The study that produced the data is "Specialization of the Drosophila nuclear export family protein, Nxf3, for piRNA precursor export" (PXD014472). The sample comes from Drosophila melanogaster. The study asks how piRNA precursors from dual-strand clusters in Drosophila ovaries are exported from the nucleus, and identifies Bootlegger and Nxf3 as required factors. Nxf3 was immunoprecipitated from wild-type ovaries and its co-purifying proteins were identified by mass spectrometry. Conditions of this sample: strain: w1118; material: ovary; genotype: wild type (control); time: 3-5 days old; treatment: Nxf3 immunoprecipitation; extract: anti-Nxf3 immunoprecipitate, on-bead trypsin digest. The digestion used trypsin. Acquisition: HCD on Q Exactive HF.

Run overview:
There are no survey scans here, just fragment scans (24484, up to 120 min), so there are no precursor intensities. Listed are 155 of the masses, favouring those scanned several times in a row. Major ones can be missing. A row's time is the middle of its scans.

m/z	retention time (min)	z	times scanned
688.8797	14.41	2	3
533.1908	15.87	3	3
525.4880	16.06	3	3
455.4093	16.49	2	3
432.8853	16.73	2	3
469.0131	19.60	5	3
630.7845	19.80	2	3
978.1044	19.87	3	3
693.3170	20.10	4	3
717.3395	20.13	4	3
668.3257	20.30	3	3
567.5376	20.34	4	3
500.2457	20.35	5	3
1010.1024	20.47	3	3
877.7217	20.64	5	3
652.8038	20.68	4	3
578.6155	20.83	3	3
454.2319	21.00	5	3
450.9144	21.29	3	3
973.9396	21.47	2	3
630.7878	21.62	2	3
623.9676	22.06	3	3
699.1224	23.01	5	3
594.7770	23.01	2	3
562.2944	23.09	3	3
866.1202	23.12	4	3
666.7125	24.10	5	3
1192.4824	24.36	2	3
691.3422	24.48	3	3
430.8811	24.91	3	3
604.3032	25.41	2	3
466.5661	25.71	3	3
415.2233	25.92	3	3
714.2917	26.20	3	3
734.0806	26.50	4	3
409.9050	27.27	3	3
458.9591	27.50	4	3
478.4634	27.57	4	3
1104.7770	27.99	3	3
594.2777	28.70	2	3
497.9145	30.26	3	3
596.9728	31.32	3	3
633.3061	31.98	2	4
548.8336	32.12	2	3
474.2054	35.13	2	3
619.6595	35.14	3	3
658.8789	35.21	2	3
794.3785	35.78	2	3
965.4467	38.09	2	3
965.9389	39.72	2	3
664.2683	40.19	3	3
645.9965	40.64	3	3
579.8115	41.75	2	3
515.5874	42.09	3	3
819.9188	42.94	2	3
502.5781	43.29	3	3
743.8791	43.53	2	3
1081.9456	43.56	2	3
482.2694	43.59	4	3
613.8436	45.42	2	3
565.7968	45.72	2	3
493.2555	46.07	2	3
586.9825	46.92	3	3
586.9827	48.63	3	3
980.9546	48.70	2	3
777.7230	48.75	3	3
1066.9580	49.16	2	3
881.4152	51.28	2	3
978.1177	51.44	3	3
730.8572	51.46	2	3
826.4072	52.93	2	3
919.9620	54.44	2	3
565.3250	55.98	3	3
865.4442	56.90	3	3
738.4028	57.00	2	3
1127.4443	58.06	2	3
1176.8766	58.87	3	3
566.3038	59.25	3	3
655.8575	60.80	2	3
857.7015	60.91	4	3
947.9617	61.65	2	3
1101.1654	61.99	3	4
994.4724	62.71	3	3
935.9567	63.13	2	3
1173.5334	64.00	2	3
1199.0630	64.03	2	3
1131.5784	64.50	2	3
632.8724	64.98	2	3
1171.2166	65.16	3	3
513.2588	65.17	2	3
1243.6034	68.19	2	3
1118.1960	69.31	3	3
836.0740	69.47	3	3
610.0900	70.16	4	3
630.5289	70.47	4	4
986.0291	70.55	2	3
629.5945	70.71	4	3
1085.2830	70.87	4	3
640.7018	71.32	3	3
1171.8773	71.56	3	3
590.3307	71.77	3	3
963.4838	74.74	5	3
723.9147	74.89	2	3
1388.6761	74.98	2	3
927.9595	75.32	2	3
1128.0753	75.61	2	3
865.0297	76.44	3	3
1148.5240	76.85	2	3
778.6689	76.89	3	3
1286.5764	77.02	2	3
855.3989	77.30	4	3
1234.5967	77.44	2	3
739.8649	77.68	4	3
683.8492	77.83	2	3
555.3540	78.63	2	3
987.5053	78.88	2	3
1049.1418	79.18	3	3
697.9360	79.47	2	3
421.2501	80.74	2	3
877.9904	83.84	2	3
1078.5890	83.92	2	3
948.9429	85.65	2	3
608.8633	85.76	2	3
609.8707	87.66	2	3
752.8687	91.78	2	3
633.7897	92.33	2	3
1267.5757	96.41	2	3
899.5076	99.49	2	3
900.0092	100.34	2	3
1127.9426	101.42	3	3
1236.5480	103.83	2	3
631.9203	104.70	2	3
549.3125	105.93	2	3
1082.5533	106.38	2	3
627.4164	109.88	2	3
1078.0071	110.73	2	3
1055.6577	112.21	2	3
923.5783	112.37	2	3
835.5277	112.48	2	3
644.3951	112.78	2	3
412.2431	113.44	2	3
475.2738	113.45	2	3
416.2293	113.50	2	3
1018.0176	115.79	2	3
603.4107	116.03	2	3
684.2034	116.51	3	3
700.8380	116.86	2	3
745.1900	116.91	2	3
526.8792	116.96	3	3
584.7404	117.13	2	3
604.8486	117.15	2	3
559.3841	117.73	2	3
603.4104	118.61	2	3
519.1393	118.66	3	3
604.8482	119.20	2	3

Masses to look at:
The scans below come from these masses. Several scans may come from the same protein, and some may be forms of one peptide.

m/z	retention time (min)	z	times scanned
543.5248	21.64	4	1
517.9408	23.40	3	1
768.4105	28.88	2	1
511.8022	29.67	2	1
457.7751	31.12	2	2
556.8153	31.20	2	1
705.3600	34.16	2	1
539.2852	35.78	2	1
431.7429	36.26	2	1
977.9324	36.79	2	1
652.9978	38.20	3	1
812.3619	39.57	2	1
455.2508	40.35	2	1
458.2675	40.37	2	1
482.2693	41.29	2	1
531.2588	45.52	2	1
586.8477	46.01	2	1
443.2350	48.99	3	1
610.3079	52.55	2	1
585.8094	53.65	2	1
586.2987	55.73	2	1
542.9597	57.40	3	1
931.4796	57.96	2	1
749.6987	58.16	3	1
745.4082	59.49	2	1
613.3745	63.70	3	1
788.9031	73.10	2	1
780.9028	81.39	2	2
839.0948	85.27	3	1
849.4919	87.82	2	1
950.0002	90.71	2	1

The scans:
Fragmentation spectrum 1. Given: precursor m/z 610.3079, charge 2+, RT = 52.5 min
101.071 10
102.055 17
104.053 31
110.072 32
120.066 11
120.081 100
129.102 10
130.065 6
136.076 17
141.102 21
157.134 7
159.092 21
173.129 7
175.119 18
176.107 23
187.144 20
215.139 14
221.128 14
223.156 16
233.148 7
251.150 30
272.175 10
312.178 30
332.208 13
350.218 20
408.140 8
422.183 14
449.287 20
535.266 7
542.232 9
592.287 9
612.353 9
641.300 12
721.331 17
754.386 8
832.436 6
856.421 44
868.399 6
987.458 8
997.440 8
First choice: TGGLMELDDLR
Probability: 0.60
Also possible: other - 0.40
Source protein: Vacuolar-sorting protein SNF8 (lsn, Q9VD72), if the peptide is right
Peak assignments: 102.055 -> immonium E, 104.053 -> immonium M, 175.119 -> y1

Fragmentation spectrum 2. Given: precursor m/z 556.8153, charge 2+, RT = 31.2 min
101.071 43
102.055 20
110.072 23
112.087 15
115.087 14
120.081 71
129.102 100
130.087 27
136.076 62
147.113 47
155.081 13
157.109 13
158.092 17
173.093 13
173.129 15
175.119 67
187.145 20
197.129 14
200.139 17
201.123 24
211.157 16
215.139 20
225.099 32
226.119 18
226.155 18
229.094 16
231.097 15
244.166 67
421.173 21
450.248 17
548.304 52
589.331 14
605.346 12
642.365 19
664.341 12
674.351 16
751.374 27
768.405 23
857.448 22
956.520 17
First choice: RVSVYYIGR
Probability: 0.99
Source protein: 39 kDa FK506-binding nuclear protein (Fkbp39, P54397)
Peak assignments: 112.087 -> immonium R-NH3, 136.076 -> immonium Y, 157.109 -> y1-H2O, 158.092 -> y1-NH3, 175.119 -> y1, 548.304 -> prec-NH3++, 605.346 -> b5, 751.374 -> b6-NH3, 768.405 -> b6, 857.448 -> y7, 956.520 -> y8

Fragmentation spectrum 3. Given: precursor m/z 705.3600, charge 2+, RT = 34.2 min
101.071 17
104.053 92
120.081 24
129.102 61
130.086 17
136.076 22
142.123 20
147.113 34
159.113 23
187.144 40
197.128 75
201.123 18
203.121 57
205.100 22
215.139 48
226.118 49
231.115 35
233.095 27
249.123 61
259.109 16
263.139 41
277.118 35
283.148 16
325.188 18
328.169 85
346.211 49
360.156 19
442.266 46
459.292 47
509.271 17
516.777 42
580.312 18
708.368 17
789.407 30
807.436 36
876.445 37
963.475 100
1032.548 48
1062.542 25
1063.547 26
First choice: ITMVSSGTGDIGAAK via the M+2 peak
Probability: 0.90
Source protein: Flotillin-1 (Flo1, O61491)
Peak assignments: 104.053 -> immonium M, 129.102 -> y1-H2O, 130.086 -> y1-NH3, 147.113 -> y1, 187.144 -> a2, 197.128 -> b2-H2O, 201.123 -> y2-NH3, 203.121 -> internal MV-CO, 205.100 -> internal TM-CO, 215.139 -> b2, 231.115 -> internal MV, 233.095 -> internal TM, 328.169 -> b3-H2O, 346.211 -> y4, 442.266 -> y5-NH3, 459.292 -> y5, 789.407 -> y9, 876.445 -> y10, 963.475 -> y11, 1062.542 -> y12, 1063.547 -> y12 M+1

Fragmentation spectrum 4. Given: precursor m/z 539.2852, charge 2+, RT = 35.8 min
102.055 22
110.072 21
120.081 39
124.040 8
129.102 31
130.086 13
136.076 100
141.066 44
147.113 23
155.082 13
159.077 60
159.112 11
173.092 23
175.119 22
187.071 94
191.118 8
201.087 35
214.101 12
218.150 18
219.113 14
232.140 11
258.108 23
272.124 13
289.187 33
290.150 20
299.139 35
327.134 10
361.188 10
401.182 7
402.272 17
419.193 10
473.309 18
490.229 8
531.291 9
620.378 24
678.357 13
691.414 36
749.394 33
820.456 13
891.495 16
First choice: GEAEAFAIAAK
Probability: 0.99
Source protein: Flotillin-1 (Flo1, O61491)
Peak assignments: 102.055 -> immonium E, 120.081 -> immonium F, 129.102 -> y1-H2O, 130.086 -> y1-NH3, 147.113 -> y1, 159.077 -> a2, 173.092 -> internal EA-CO, 187.071 -> b2, 191.118 -> internal AF-CO, 201.087 -> internal EA, 218.150 -> y2, 219.113 -> internal AF, 258.108 -> b3, 272.124 -> internal AEA, 289.187 -> y3, 290.150 -> internal AFA, 402.272 -> y4, 419.193 -> internal AEAF, 473.309 -> y5, 620.378 -> y6, 691.414 -> y7, 820.456 -> y8, 891.495 -> y9

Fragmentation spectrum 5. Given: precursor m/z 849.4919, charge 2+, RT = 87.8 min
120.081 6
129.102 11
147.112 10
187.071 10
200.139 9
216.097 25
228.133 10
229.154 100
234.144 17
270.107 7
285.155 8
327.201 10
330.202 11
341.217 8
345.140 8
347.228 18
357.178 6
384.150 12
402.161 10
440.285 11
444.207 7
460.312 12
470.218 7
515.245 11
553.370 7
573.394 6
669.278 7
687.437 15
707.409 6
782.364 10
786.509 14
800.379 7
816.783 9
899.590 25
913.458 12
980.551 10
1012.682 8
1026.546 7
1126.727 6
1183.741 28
First choice: ADTNLGNILVNLILSK
Probability: 0.99
Source protein: Nuclear pore complex protein Nup50 (Nup50, Q7K0D8)
Peak assignments: 129.102 -> y1-H2O, 147.112 -> y1, 187.071 -> b2, 200.139 -> internal NL-CO, 216.097 -> internal TN, 228.133 -> internal NL, 234.144 -> y2, 270.107 -> b3-H2O, 285.155 -> internal NLG, 327.201 -> internal LVN, 330.202 -> y3-NH3, 341.217 -> internal NIL, 347.228 -> y3, 384.150 -> b4-H2O, 402.161 -> b4, 440.285 -> internal NILV, 444.207 -> internal DTNL, 460.312 -> y4, 515.245 -> b5, 573.394 -> y5, 669.278 -> b7-NH3, 687.437 -> y6, 782.364 -> b8-NH3, 786.509 -> y7, 899.590 -> y8, 1012.682 -> y9, 1126.727 -> y10, 1183.741 -> y11

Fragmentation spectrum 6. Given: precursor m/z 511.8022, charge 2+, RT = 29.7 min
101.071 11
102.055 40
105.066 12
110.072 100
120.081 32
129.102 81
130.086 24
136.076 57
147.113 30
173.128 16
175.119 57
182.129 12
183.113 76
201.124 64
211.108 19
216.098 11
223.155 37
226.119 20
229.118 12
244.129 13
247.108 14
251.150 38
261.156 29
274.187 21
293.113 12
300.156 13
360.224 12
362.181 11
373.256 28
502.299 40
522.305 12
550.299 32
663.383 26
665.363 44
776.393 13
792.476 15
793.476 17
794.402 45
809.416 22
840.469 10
First choice: HLEGLIVNK
Probability: 0.99
Source protein: transketolase (Tkt, Q9VHN7)
Peak assignments: 102.055 -> immonium E, 110.072 -> immonium H, 129.102 -> y1-H2O, 130.086 -> y1-NH3, 147.113 -> y1, 223.155 -> a2, 244.129 -> y2-NH3, 251.150 -> b2, 261.156 -> y2, 300.156 -> internal LEG, 360.224 -> y3, 362.181 -> b3-H2O, 522.305 -> a5, 550.299 -> b5, 663.383 -> b6
Further peaks fit a co-eluting peptide: EVEYEVVR (2+, m/z 511.76): 175.119 -> y1, 229.118 -> b2, 274.187 -> y2, 373.256 -> y3, 502.299 -> y4, 665.363 -> y5, 794.402 -> y6

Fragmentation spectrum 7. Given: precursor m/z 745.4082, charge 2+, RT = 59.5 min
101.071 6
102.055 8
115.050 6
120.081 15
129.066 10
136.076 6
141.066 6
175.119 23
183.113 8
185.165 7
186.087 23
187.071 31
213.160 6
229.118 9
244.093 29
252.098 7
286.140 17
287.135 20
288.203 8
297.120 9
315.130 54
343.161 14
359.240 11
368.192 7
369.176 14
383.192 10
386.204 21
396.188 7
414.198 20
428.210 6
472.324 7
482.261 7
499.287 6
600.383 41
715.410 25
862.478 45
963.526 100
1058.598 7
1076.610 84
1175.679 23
First choice: AGGEVLTFDQLALR
Probability: 0.99
Source protein: Large ribosomal subunit protein eL18 (RpL18, Q9VS34)
Peak assignments: 101.071 -> a2, 102.055 -> immonium E, 115.050 -> internal GG, 120.081 -> immonium F, 129.066 -> b2, 175.119 -> y1, 185.165 -> internal VL-CO, 186.087 -> b3, 187.071 -> internal GE, 213.160 -> internal VL, 229.118 -> internal EV, 244.093 -> internal DQ, 286.140 -> internal GEV, 287.135 -> a4, 288.203 -> y2, 297.120 -> b4-H2O, 315.130 -> b4, 343.161 -> internal GGEV, 359.240 -> y3, 386.204 -> a5, 396.188 -> b5-H2O, 414.198 -> b5, 472.324 -> y4, 600.383 -> y5, 715.410 -> y6, 862.478 -> y7, 963.526 -> y8, 1058.598 -> y9-H2O, 1076.610 -> y9, 1175.679 -> y10

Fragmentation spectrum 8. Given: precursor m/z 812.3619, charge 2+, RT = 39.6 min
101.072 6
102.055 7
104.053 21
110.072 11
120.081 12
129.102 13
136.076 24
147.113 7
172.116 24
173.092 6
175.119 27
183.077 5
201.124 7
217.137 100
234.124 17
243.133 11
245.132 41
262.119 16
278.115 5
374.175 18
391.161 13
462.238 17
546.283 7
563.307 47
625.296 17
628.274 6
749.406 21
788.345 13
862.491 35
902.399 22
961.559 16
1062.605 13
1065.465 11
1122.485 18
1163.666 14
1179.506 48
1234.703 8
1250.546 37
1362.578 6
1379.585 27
First choice: MLEAGGYNYYGTER
Probability: 0.99
Source protein: DNA-directed RNA polymerase I subunit RPA2 (Polr1B, P20028)
Peak assignments: 102.055 -> immonium E, 104.053 -> immonium M, 136.076 -> immonium Y, 175.119 -> y1, 217.137 -> a2, 243.133 -> internal LE, 245.132 -> b2, 278.115 -> internal YN, 374.175 -> b3, 625.296 -> y5, 902.399 -> y7, 1065.465 -> y8, 1122.485 -> y9, 1179.506 -> y10, 1250.546 -> y11, 1379.585 -> y12

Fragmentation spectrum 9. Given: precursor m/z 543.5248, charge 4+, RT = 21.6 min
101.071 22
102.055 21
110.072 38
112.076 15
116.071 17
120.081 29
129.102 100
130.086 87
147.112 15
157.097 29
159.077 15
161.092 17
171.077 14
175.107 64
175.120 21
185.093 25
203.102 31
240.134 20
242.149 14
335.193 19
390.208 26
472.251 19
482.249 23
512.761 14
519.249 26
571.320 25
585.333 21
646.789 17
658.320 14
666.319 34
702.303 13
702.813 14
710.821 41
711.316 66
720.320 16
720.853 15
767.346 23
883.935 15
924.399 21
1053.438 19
First choice: TTTTSTRPDQPDGEVLHTSK
Probability: 0.90
Source protein: Uncharacterized protein, isoform T (CG3950, M9PDW8)
Peak assignments: 101.071 -> immonium Q, 102.055 -> immonium E, 110.072 -> immonium H, 129.102 -> y1-H2O, 130.086 -> y1-NH3, 147.112 -> y1, 175.107 -> a2, 185.093 -> b2-H2O, 203.102 -> b2, 335.193 -> y3, 472.251 -> y4, 585.333 -> y5, 883.935 -> y16++

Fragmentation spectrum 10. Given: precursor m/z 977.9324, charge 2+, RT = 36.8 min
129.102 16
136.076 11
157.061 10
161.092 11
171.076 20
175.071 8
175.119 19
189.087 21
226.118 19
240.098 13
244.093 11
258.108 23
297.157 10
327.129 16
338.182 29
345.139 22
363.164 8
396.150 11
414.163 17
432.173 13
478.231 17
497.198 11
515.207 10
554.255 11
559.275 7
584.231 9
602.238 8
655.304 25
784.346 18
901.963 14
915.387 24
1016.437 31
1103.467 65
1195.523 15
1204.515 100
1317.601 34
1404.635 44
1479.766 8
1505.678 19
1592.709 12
First choice: TSSSSTSLTSTMETSEYR
Probability: 0.99
Source protein: Nuclear pore complex protein Nup50 (Nup50, Q7K0D8)
Peak assignments: 136.076 -> immonium Y, 157.061 -> internal SS-H2O, 161.092 -> a2, 171.076 -> b2-H2O, 175.071 -> internal SS, 175.119 -> y1, 189.087 -> b2, 258.108 -> b3-H2O, 338.182 -> y2, 345.139 -> b4-H2O, 432.173 -> b5-H2O, 554.255 -> y4, 655.304 -> y5, 784.346 -> y6, 915.387 -> y7, 1016.437 -> y8, 1103.467 -> y9, 1204.515 -> y10, 1317.601 -> y11, 1404.635 -> y12, 1505.678 -> y13, 1592.709 -> y14

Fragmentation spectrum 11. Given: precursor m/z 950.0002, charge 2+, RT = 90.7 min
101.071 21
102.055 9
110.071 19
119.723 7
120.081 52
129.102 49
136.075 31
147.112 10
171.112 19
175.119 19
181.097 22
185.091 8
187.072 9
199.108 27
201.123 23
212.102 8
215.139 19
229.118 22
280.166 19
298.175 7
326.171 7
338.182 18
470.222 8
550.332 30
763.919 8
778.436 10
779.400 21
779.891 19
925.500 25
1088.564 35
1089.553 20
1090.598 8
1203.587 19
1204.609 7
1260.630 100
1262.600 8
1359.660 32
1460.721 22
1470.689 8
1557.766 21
First choice: LDLPTVGDYFLDLVYR
Probability: 0.99
Source protein: Ubiquitin carboxyl-terminal hydrolase 7 (Usp7, Q9VYQ8)
Peak assignments: 120.081 -> immonium F, 136.075 -> immonium Y, 171.112 -> internal PT-CO, 175.119 -> y1, 181.097 -> internal PT-H2O, 199.108 -> internal PT, 201.123 -> a2, 229.118 -> b2, 298.175 -> internal PTV, 338.182 -> y2, 470.222 -> internal PTVGD, 550.332 -> y4, 778.436 -> y6, 779.400 -> y13++, 925.500 -> y7, 1088.564 -> y8, 1203.587 -> y9, 1260.630 -> y10, 1359.660 -> y11, 1460.721 -> y12, 1557.766 -> y13

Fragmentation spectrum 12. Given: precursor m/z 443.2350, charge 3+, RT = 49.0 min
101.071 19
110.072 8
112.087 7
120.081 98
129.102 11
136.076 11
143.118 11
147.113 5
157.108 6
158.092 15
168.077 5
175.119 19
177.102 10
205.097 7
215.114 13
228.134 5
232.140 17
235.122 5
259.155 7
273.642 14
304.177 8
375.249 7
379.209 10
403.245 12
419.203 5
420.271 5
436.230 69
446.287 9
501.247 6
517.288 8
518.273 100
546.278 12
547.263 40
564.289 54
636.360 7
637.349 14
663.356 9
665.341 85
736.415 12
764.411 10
First choice: RFVN[Deamidated]FVQGFGR
Probability: 0.99
Source protein: RH08962p (RpS30, Q7JYY0)
Peak assignments: 101.071 -> immonium Q, 112.087 -> immonium R-NH3, 120.081 -> immonium F, 157.108 -> y1-H2O, 158.092 -> y1-NH3, 175.119 -> y1, 177.102 -> internal GF-CO, 205.097 -> internal GF, 215.114 -> y2-NH3, 228.134 -> internal VQ, 232.140 -> y2, 304.177 -> b2, 375.249 -> a3, 379.209 -> y3, 403.245 -> b3, 419.203 -> y4-NH3, 436.230 -> y4, 501.247 -> b4-NH3, 518.273 -> b4, 547.263 -> y5-NH3, 564.289 -> y5, 637.349 -> a5, 663.356 -> y6, 665.341 -> b5, 736.415 -> a6, 764.411 -> b6

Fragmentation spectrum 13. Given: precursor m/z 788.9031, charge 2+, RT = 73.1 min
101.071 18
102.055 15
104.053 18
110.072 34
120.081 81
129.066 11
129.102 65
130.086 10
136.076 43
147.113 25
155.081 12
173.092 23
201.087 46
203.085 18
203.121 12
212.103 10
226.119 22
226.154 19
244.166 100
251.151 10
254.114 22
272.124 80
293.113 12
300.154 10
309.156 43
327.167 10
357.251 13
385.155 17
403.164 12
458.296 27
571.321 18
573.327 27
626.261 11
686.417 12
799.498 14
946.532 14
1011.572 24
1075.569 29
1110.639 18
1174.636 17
First choice: EAAMVEM[Oxidation]LLDTLPK
Probability: 0.99
Source protein: Flotillin-1 (Flo1, O61491)
Peak assignments: 102.055 -> a1, 104.053 -> immonium M, 129.102 -> y1-H2O, 130.086 -> y1-NH3, 147.113 -> y1, 173.092 -> a2, 201.087 -> b2, 203.085 -> internal AM, 226.154 -> y2-H2O, 244.166 -> y2, 254.114 -> b3-H2O, 272.124 -> b3, 357.251 -> y3, 385.155 -> b4-H2O, 403.164 -> b4, 458.296 -> y4, 573.327 -> y5, 686.417 -> y6, 799.498 -> y7, 946.532 -> y8, 1011.572 -> y9-CH4SO, 1075.569 -> y9, 1110.639 -> y10-CH4SO, 1174.636 -> y10

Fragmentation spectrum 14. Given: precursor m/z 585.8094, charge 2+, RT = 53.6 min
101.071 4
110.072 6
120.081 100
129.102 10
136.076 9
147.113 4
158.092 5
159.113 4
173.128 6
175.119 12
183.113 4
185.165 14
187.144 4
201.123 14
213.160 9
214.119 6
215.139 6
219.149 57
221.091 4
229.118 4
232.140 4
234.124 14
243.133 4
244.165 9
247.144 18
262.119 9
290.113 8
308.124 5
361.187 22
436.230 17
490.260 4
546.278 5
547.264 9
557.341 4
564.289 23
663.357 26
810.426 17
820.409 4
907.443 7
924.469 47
Compared with scan 12, the neutral mass is about 157.08 Da lighter. The peaks in common include scan 12's y1, y2, y4, y5 and y6. Moved by the same mass: that scan's b4 to 361.187 (b3 here).
First choice: FVNFVQGFGR
Probability: 0.99
Source protein: RH08962p (RpS30, Q7JYY0)
Peak assignments: 101.071 -> immonium Q, 120.081 -> immonium F, 158.092 -> y1-NH3, 175.119 -> y1, 214.119 -> internal VN, 219.149 -> a2, 232.140 -> y2, 234.124 -> internal NF-CO, 247.144 -> b2, 262.119 -> internal NF, 361.187 -> b3, 436.230 -> y4, 547.264 -> y5-NH3, 564.289 -> y5, 663.357 -> y6, 810.426 -> y7, 907.443 -> y8-NH3, 924.469 -> y8

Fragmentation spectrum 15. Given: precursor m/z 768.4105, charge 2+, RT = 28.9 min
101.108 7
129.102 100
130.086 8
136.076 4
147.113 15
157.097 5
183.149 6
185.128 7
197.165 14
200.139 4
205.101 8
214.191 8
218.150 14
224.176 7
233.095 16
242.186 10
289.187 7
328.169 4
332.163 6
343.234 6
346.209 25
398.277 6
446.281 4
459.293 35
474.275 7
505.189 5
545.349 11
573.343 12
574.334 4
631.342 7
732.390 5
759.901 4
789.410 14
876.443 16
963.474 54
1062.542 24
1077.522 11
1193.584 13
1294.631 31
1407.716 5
First choice: KITMVSSGTGDIGAAK
Probability: 0.99
Source protein: Flotillin-1 (Flo1, O61491)
Peak assignments: 101.108 -> a1, 129.102 -> y1-H2O, 130.086 -> y1-NH3, 147.113 -> y1, 200.139 -> y2-H2O, 205.101 -> internal TM-CO, 214.191 -> a2, 218.150 -> y2, 224.176 -> b2-H2O, 233.095 -> internal TM, 242.186 -> b2, 289.187 -> y3, 332.163 -> internal TMV, 343.234 -> b3, 346.209 -> y4, 446.281 -> a4, 459.293 -> y5, 474.275 -> b4, 545.349 -> a5, 573.343 -> b5, 631.342 -> y7, 732.390 -> y8, 759.901 -> prec-NH3++, 789.410 -> y9, 876.443 -> y10, 963.474 -> y11, 1062.542 -> y12, 1077.522 -> b11, 1193.584 -> y13, 1294.631 -> y14, 1407.716 -> y15

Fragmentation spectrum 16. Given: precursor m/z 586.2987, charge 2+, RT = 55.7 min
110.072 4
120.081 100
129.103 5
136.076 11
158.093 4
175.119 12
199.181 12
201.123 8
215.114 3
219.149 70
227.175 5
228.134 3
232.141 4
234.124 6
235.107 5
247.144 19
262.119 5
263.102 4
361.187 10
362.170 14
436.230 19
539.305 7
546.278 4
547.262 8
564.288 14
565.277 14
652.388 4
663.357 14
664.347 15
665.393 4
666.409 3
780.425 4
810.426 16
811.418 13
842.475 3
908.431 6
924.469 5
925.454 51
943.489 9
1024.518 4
Compared with scan 14, this peptide measures about 0.98 Da heavier. Recurring here: scan 14's b2, y1, y2, y4, y5, y6 and y7. Shifted by that mass: that scan's b3 to 362.170, y8 to 925.454.
First choice: FVN[Deamidated]FVQGFGR
Probability: 0.98
Source protein: RH08962p (RpS30, Q7JYY0)
Peak assignments: 120.081 -> immonium F, 158.093 -> y1-NH3, 175.119 -> y1, 215.114 -> y2-NH3, 219.149 -> a2, 228.134 -> internal VQ, 232.141 -> y2, 235.107 -> internal N[Deamidated]F-CO, 247.144 -> b2, 262.119 -> internal GFG, 263.102 -> internal N[Deamidated]F, 362.170 -> b3, 436.230 -> y4, 547.262 -> y5-NH3, 564.288 -> y5, 663.357 -> y6, 810.426 -> y7, 908.431 -> y8-NH3, 925.454 -> y8, 1024.518 -> y9

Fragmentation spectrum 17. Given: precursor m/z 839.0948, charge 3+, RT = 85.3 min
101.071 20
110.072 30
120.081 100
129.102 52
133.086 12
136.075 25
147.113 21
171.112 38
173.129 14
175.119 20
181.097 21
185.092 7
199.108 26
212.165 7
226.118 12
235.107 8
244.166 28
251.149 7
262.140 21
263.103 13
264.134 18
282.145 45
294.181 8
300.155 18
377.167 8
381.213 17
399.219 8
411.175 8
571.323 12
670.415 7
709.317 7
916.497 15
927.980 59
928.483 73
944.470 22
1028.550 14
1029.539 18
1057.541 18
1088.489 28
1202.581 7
First choice: FDPTTVPTITQLLHEINAFDDK
Probability: 0.90
Source protein: DNA primase small subunit (Prim1, Q24317)
Peak assignments: 101.071 -> immonium Q, 110.072 -> immonium H, 120.081 -> immonium F, 129.102 -> y1-H2O, 147.113 -> y1, 235.107 -> a2, 262.140 -> y2, 263.103 -> b2, 282.145 -> internal PTT-H2O, 300.155 -> internal PTT, 377.167 -> y3, 709.317 -> y6, 927.980 -> y16++, 928.483 -> y16++ M+1

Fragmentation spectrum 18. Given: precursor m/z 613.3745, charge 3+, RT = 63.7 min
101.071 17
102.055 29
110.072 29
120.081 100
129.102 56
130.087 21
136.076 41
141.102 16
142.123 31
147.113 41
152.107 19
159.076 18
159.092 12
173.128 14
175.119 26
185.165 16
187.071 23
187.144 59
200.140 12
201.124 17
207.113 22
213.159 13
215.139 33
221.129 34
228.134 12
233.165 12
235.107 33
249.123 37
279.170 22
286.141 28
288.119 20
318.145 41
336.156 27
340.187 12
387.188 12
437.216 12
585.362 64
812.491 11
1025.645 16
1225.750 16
First choice: LTGEVLSIVNKVPELVK
Probability: 0.90
Source protein: Flotillin-1 (Flo1, O61491)
Peak assignments: 102.055 -> immonium E, 129.102 -> y1-H2O, 130.087 -> y1-NH3, 147.113 -> y1, 187.144 -> a2, 215.139 -> b2, 286.141 -> internal GEV, 288.119 -> internal TGE, 340.187 -> internal PEL, 387.188 -> internal TGEV, 585.362 -> y5, 812.491 -> y15++, 1025.645 -> y9, 1225.750 -> y11

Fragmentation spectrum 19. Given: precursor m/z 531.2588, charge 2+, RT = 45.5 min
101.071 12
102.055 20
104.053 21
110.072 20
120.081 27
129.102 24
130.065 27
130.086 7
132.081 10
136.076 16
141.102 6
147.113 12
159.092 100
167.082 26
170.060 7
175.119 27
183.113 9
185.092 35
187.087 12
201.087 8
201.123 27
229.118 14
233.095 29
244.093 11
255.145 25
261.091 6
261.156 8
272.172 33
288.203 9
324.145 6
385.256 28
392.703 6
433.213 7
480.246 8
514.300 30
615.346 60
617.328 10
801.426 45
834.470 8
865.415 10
First choice: EMWTELPR
Probability: 0.99
Source protein: Probable small nuclear ribonucleoprotein Sm D2 (SmD2, Q9VI10)
Peak assignments: 102.055 -> a1, 104.053 -> immonium M, 159.092 -> immonium W, 175.119 -> y1, 233.095 -> a2, 255.145 -> y2-NH3, 261.091 -> b2, 272.172 -> y2, 385.256 -> y3, 392.703 -> y6-NH3++, 514.300 -> y4, 615.346 -> y5, 801.426 -> y6

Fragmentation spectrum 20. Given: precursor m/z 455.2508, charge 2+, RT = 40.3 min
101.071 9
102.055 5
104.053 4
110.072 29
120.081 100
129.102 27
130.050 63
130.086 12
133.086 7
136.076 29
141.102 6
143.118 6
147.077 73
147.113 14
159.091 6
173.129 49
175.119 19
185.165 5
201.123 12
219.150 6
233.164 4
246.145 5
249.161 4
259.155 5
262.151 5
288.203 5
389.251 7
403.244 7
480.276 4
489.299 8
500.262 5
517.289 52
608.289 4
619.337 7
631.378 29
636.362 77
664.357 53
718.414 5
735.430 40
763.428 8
First choice: RFVNFVQ
Probability: 0.90
Source protein: RH08962p (RpS30, Q7JYY0)
Peak assignments: 101.071 -> immonium Q, 120.081 -> immonium F, 130.050 -> y1-NH3, 147.077 -> y1, 246.145 -> y2, 403.244 -> b3, 500.262 -> b4-NH3, 517.289 -> b4, 636.362 -> a5, 664.357 -> b5, 735.430 -> a6, 763.428 -> b6

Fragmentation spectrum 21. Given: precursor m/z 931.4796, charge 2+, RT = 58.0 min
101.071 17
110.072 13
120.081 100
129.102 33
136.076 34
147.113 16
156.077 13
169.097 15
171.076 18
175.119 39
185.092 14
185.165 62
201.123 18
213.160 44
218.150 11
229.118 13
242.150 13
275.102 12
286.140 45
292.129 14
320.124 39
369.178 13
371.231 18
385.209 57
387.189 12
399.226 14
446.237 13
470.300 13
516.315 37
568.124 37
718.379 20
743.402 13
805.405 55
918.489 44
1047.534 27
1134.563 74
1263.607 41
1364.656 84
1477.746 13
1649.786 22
First choice: VLGDITESEISSDLVER
Probability: 0.99
Source protein: Ubiquitin carboxyl-terminal hydrolase 7 (Usp7, Q9VYQ8)
Peak assignments: 175.119 -> y1, 185.165 -> a2, 201.123 -> internal IS, 213.160 -> b2, 229.118 -> internal DI, 286.140 -> internal LGD, 385.209 -> b4, 387.189 -> internal GDIT, 399.226 -> internal LGDI, 516.315 -> y4, 718.379 -> y6, 805.405 -> y7, 918.489 -> y8, 1047.534 -> y9, 1134.563 -> y10, 1263.607 -> y11, 1364.656 -> y12, 1477.746 -> y13, 1649.786 -> y15

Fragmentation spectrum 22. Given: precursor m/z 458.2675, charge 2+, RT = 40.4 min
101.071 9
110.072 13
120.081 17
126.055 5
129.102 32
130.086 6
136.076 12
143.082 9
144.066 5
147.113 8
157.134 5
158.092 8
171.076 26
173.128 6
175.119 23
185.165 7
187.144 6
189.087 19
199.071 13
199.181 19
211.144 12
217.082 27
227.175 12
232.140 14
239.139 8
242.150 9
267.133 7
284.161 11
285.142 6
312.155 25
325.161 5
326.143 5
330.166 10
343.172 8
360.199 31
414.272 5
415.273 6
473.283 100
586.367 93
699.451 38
First choice: N[Deamidated]TLLLQGR
Probability: 0.98
Source protein: Large ribosomal subunit protein eL18 (RpL18, Q9VS34)
Peak assignments: 101.071 -> immonium Q, 158.092 -> y1-NH3, 175.119 -> y1, 189.087 -> a2, 199.071 -> b2-H2O, 199.181 -> internal LL-CO, 217.082 -> b2, 227.175 -> internal LL, 232.140 -> y2, 242.150 -> internal LQ, 312.155 -> b3-H2O, 330.166 -> b3, 343.172 -> y3-NH3, 360.199 -> y3, 473.283 -> y4, 586.367 -> y5, 699.451 -> y6

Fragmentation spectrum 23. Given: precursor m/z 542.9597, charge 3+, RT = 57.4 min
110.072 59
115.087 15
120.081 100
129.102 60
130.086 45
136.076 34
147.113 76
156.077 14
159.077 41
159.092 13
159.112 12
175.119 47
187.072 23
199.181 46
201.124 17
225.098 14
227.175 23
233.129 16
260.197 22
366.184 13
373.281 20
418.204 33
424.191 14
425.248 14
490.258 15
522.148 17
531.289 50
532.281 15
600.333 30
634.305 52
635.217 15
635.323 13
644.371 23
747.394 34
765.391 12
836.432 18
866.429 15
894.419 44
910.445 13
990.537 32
First choice: DALISHGAAFLLQDR
Probability: 0.99
Source protein: DNA-directed RNA polymerase I subunit RPA2 (Polr1B, P20028)
Peak assignments: 110.072 -> immonium H, 120.081 -> immonium F, 159.077 -> a2, 175.119 -> y1, 187.072 -> b2, 418.204 -> y3, 531.289 -> y4, 644.371 -> y5, 765.391 -> b8, 836.432 -> b9, 990.537 -> y9

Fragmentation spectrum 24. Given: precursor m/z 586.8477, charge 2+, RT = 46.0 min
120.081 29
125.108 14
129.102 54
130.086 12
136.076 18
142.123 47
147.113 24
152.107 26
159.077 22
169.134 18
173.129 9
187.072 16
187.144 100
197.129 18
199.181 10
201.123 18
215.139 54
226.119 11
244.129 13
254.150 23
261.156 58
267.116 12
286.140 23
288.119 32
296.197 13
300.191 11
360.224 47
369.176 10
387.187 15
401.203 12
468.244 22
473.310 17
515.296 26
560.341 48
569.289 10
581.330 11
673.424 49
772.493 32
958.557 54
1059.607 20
Against scan 18, the neutral mass is about 665.42 Da lighter. Shared peaks include that scan's b2 and y1. Moved by the same mass: that scan's y9 to 360.224 (y3 here), y11 to 560.341 (y5 here).
First choice: LTGEVLSIVNK
Probability: 0.99
Source protein: Flotillin-1 (Flo1, O61491)
Peak assignments: 129.102 -> y1-H2O, 130.086 -> y1-NH3, 147.113 -> y1, 159.077 -> internal TG, 173.129 -> internal LS-CO, 187.072 -> internal GE, 187.144 -> a2, 197.129 -> b2-H2O, 201.123 -> internal LS, 215.139 -> b2, 244.129 -> y2-NH3, 254.150 -> b3-H2O, 261.156 -> y2, 286.140 -> internal GEV, 288.119 -> internal TGE, 300.191 -> internal VLS, 360.224 -> y3, 387.187 -> internal TGEV, 401.203 -> b4, 473.310 -> y4, 560.341 -> y5, 673.424 -> y6, 772.493 -> y7, 958.557 -> y9, 1059.607 -> y10

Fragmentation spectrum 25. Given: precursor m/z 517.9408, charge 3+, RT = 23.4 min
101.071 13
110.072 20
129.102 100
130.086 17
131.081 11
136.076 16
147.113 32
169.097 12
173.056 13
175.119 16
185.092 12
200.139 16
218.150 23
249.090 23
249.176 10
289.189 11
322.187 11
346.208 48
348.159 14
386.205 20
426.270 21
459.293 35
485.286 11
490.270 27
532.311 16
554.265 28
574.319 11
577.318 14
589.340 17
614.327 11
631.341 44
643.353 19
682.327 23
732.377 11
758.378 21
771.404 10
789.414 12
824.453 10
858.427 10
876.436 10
Compared with scan 15, this peptide measures about 15.99 Da heavier. Recurring here: that scan's y1, y2, y3, y4, y5, y7, y9 and y10. Shifted by that mass: scan 15's b4 to 490.270, b5 to 589.340.
First choice: KITM[Oxidation]VSSGTGDIGAAK
Probability: 0.99
Source protein: Flotillin-1 (Flo1, O61491)
Peak assignments: 129.102 -> y1-H2O, 130.086 -> y1-NH3, 147.113 -> y1, 173.056 -> internal GD, 200.139 -> y2-H2O, 218.150 -> y2, 249.090 -> internal TM[Oxidation], 289.189 -> y3, 346.208 -> y4, 348.159 -> internal TM[Oxidation]V, 386.205 -> y9-H2O++, 426.270 -> b4-CH4SO, 459.293 -> y5, 490.270 -> b4, 574.319 -> y6, 589.340 -> b5, 631.341 -> y7, 771.404 -> y9-H2O, 789.414 -> y9, 858.427 -> y10-H2O, 876.436 -> y10

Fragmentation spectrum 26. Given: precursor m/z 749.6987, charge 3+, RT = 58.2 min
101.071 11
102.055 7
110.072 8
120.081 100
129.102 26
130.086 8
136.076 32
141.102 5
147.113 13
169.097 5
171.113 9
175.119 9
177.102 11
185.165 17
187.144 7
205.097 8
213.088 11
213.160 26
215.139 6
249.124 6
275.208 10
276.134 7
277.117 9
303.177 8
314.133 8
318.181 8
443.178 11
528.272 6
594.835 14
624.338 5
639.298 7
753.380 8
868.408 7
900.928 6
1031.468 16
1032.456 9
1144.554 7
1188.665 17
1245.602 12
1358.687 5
First choice: LGFEPDTELTIYDEYADKK
Probability: 0.99
Source protein: Ubiquitin carboxyl-terminal hydrolase 7 (Usp7, Q9VYQ8)
Peak assignments: 102.055 -> immonium E, 120.081 -> immonium F, 129.102 -> y1-H2O, 130.086 -> y1-NH3, 136.076 -> immonium Y, 147.113 -> y1, 171.113 -> b2, 177.102 -> internal GF-CO, 187.144 -> internal LT-CO, 205.097 -> internal GF, 213.088 -> internal PD, 215.139 -> internal LT, 249.124 -> internal FE-CO, 275.208 -> y2, 277.117 -> internal FE, 314.133 -> internal PDT, 318.181 -> b3, 443.178 -> internal EPDT, 624.338 -> y5, 753.380 -> y6, 868.408 -> y7, 900.928 -> y15++, 1031.468 -> y8, 1144.554 -> y9, 1245.602 -> y10, 1358.687 -> y11

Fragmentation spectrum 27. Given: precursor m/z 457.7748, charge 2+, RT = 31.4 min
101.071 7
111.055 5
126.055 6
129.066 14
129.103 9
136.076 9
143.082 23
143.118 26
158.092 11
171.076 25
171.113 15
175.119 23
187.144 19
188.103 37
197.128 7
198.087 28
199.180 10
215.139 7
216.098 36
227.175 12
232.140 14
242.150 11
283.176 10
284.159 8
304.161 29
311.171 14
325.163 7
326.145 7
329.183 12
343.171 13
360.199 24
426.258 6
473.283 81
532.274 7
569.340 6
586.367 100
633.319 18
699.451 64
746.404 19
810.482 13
Against scan 22, this peptide measures about 0.99 Da lighter. The peaks in common include scan 22's y1, y2, y3, y4, y5 and y6. Moved by the same mass: scan 22's b2 to 216.098, b3 to 329.183.
First choice: NTLLLQGR
Probability: 0.99
Source protein: Large ribosomal subunit protein eL18 (RpL18, Q9VS34)
Peak assignments: 101.071 -> immonium Q, 158.092 -> y1-NH3, 175.119 -> y1, 187.144 -> internal TL-CO, 188.103 -> a2, 197.128 -> internal TL-H2O, 198.087 -> b2-H2O, 199.180 -> internal LL-CO, 215.139 -> internal TL, 216.098 -> b2, 227.175 -> internal LL, 232.140 -> y2, 242.150 -> internal LQ, 311.171 -> b3-H2O, 329.183 -> b3, 343.171 -> y3-NH3, 360.199 -> y3, 473.283 -> y4, 569.340 -> y5-NH3, 586.367 -> y5, 699.451 -> y6

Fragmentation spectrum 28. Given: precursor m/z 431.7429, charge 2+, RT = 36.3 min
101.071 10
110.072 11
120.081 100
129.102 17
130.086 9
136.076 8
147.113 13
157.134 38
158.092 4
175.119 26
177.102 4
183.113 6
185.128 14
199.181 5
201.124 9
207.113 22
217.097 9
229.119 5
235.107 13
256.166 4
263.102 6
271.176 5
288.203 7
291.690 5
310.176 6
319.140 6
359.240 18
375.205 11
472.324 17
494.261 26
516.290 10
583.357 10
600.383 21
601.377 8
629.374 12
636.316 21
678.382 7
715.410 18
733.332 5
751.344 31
Relative to scan 7, the neutral mass is about 627.33 Da lighter. The peaks in common include scan 7's y1, y2, y3, y4, y5 and y6.
First choice: FDQLALR
Probability: 0.99
Source protein: Large ribosomal subunit protein eL18 (RpL18, Q9VS34)
Peak assignments: 101.071 -> immonium Q, 120.081 -> immonium F, 157.134 -> internal LA-CO, 158.092 -> y1-NH3, 175.119 -> y1, 185.128 -> internal LA, 235.107 -> a2, 263.102 -> b2, 271.176 -> y2-NH3, 288.203 -> y2, 359.240 -> y3, 472.324 -> y4, 583.357 -> y5-NH3, 600.383 -> y5, 715.410 -> y6

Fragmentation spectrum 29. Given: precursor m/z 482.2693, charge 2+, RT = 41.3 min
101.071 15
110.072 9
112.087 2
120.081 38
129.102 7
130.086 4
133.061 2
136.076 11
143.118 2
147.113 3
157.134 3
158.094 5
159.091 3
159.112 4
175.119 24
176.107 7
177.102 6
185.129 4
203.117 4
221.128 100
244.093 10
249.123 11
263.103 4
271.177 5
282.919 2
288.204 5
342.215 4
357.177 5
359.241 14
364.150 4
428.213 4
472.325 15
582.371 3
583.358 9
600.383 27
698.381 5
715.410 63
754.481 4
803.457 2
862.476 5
Compared with scan 28, the neutral mass is about 101.05 Da heavier. The peaks in common include scan 28's y1, y2, y3, y4, y5 and y6. Moved by the same mass: scan 28's b2 to 364.150 (b3 here).
First choice: TFDQLALR
Probability: 0.99
Source protein: Large ribosomal subunit protein eL18 (RpL18, Q9VS34)
Peak assignments: 101.071 -> immonium Q, 112.087 -> immonium R-NH3, 120.081 -> immonium F, 157.134 -> internal LA-CO, 158.094 -> y1-NH3, 175.119 -> y1, 185.129 -> internal LA, 221.128 -> a2, 244.093 -> internal DQ, 249.123 -> b2, 263.103 -> internal FD, 271.177 -> y2-NH3, 288.204 -> y2, 342.215 -> y3-NH3, 357.177 -> internal DQL, 359.241 -> y3, 364.150 -> b3, 428.213 -> internal DQLA, 472.325 -> y4, 583.358 -> y5-NH3, 600.383 -> y5, 698.381 -> y6-NH3, 715.410 -> y6, 862.476 -> y7

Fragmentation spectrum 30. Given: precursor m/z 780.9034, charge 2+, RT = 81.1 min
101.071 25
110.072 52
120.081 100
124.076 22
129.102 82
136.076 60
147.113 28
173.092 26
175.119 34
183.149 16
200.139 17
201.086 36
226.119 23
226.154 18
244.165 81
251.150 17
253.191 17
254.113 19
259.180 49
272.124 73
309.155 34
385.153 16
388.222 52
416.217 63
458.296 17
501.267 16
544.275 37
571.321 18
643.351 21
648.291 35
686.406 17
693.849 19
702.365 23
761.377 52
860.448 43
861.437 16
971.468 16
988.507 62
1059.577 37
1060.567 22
Compared with scan 13, this peptide measures about 16.00 Da lighter. The peaks in common include scan 13's b2, b3, y1, y2, y4 and y6. Moved by the same mass: that scan's y9 to 1059.577.
First choice: EAAMVEMLLDTLPK
Probability: 0.99
Source protein: Flotillin-1 (Flo1, O61491)
Peak assignments: 129.102 -> y1-H2O, 147.113 -> y1, 173.092 -> a2, 201.086 -> b2, 226.154 -> y2-H2O, 244.165 -> y2, 254.113 -> b3-H2O, 272.124 -> b3, 385.153 -> b4-H2O, 458.296 -> y4, 686.406 -> y6, 1059.577 -> y9

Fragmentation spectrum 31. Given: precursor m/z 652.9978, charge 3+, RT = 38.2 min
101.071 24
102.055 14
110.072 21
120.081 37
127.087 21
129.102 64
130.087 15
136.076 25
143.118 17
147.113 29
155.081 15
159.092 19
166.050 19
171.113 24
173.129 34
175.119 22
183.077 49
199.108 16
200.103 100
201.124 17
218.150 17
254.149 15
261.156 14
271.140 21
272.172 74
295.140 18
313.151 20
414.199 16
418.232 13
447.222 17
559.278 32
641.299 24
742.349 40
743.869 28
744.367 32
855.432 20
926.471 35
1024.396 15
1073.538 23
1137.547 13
First choice: AQASLPTNTFAITGHGENK
Probability: 0.99
Source protein: Transcription factor BTF3 (bic, Q9U9Q7)
Peak assignments: 101.071 -> immonium Q, 102.055 -> immonium E, 110.072 -> immonium H, 120.081 -> immonium F, 129.102 -> y1-H2O, 130.087 -> y1-NH3, 147.113 -> y1, 171.113 -> internal PT-CO, 173.129 -> internal SL-CO, 183.077 -> b2-NH3, 199.108 -> internal PT, 200.103 -> b2, 201.124 -> internal SL, 261.156 -> y2, 271.140 -> b3, 295.140 -> internal PTN-H2O, 313.151 -> internal PTN, 414.199 -> internal PTNT, 447.222 -> y4, 641.299 -> y6, 742.349 -> y7, 743.869 -> y14++, 744.367 -> y14++ M+1, 855.432 -> y8, 926.471 -> y9, 1073.538 -> y10

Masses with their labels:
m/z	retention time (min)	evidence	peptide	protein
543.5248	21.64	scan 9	TTTTSTRPDQPDGEVLHTSK	Uncharacterized protein, isoform T (M9PDW8)
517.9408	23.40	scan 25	KITM[Oxidation]VSSGTGDIGAAK	Flo1
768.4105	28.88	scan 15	KITMVSSGTGDIGAAK	Flo1
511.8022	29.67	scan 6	HLEGLIVNK	Tkt
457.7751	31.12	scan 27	NTLLLQGR	RpL18
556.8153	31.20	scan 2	RVSVYYIGR	Fkbp39
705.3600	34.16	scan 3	ITMVSSGTGDIGAAK via the M+2 peak	Flo1
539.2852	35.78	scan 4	GEAEAFAIAAK	Flo1
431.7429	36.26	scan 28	FDQLALR	RpL18
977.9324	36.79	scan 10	TSSSSTSLTSTMETSEYR	Nup50
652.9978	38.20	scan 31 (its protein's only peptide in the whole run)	AQASLPTNTFAITGHGENK	bic (rests on one peptide)
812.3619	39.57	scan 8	MLEAGGYNYYGTER	Polr1B
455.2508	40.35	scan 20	RFVNFVQ	RpS30
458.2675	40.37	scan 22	N[Deamidated]TLLLQGR	RpL18
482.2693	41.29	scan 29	TFDQLALR	RpL18
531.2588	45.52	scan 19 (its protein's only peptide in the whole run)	EMWTELPR	SmD2 (rests on one peptide)
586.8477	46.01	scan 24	LTGEVLSIVNK	Flo1
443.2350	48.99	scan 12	RFVN[Deamidated]FVQGFGR	RpS30
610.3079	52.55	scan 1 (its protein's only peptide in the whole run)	TGGLMELDDLR (uncertain)	lsn, if the peptide is right (rests on one peptide)
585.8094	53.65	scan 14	FVNFVQGFGR	RpS30
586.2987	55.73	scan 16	FVN[Deamidated]FVQGFGR	RpS30
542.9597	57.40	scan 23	DALISHGAAFLLQDR	Polr1B
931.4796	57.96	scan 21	VLGDITESEISSDLVER	Usp7
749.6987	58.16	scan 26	LGFEPDTELTIYDEYADKK	Usp7
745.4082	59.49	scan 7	AGGEVLTFDQLALR	RpL18
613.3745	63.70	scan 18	LTGEVLSIVNKVPELVK	Flo1
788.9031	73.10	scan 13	EAAMVEM[Oxidation]LLDTLPK	Flo1
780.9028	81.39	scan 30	EAAMVEMLLDTLPK	Flo1
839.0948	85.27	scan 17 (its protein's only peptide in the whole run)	FDPTTVPTITQLLHEINAFDDK	Prim1 (rests on one peptide)
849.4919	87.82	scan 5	ADTNLGNILVNLILSK	Nup50
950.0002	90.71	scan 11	LDLPTVGDYFLDLVYR	Usp7

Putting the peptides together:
- Scans 3, 4, 13, 15, 18, 24, 25 and 30: 6 peptides of Flotillin-1 (Flo1, O61491). These scans cover residues 323-333, 353-366 and 380-412 of its 426 residues.
- Scans 5 and 10: 2 peptides of Nuclear pore complex protein Nup50 (Nup50, Q7K0D8). These scans cover residues 179-196 and 499-514 of its 564 residues.
- Scans 7, 22, 27, 28 and 29: 4 peptides of Large ribosomal subunit protein eL18 (RpL18, Q9VS34). These scans cover residues 116-129 and 135-142 of its 188 residues.
- Scans 8 and 23: 2 peptides of DNA-directed RNA polymerase I subunit RPA2 (Polr1B, P20028). These scans cover residues 956-969 and 1034-1048 of its 1129 residues.
- Scans 11, 21 and 26: 3 peptides of Ubiquitin carboxyl-terminal hydrolase 7 (Usp7, Q9VYQ8). These scans cover residues 554-570, 746-764 and 799-814 of its 1129 residues.
- Scans 12, 14, 16 and 20: 3 peptides of RH08962p (RpS30, Q7JYY0). These scans cover residues 128-138 of its 147 residues.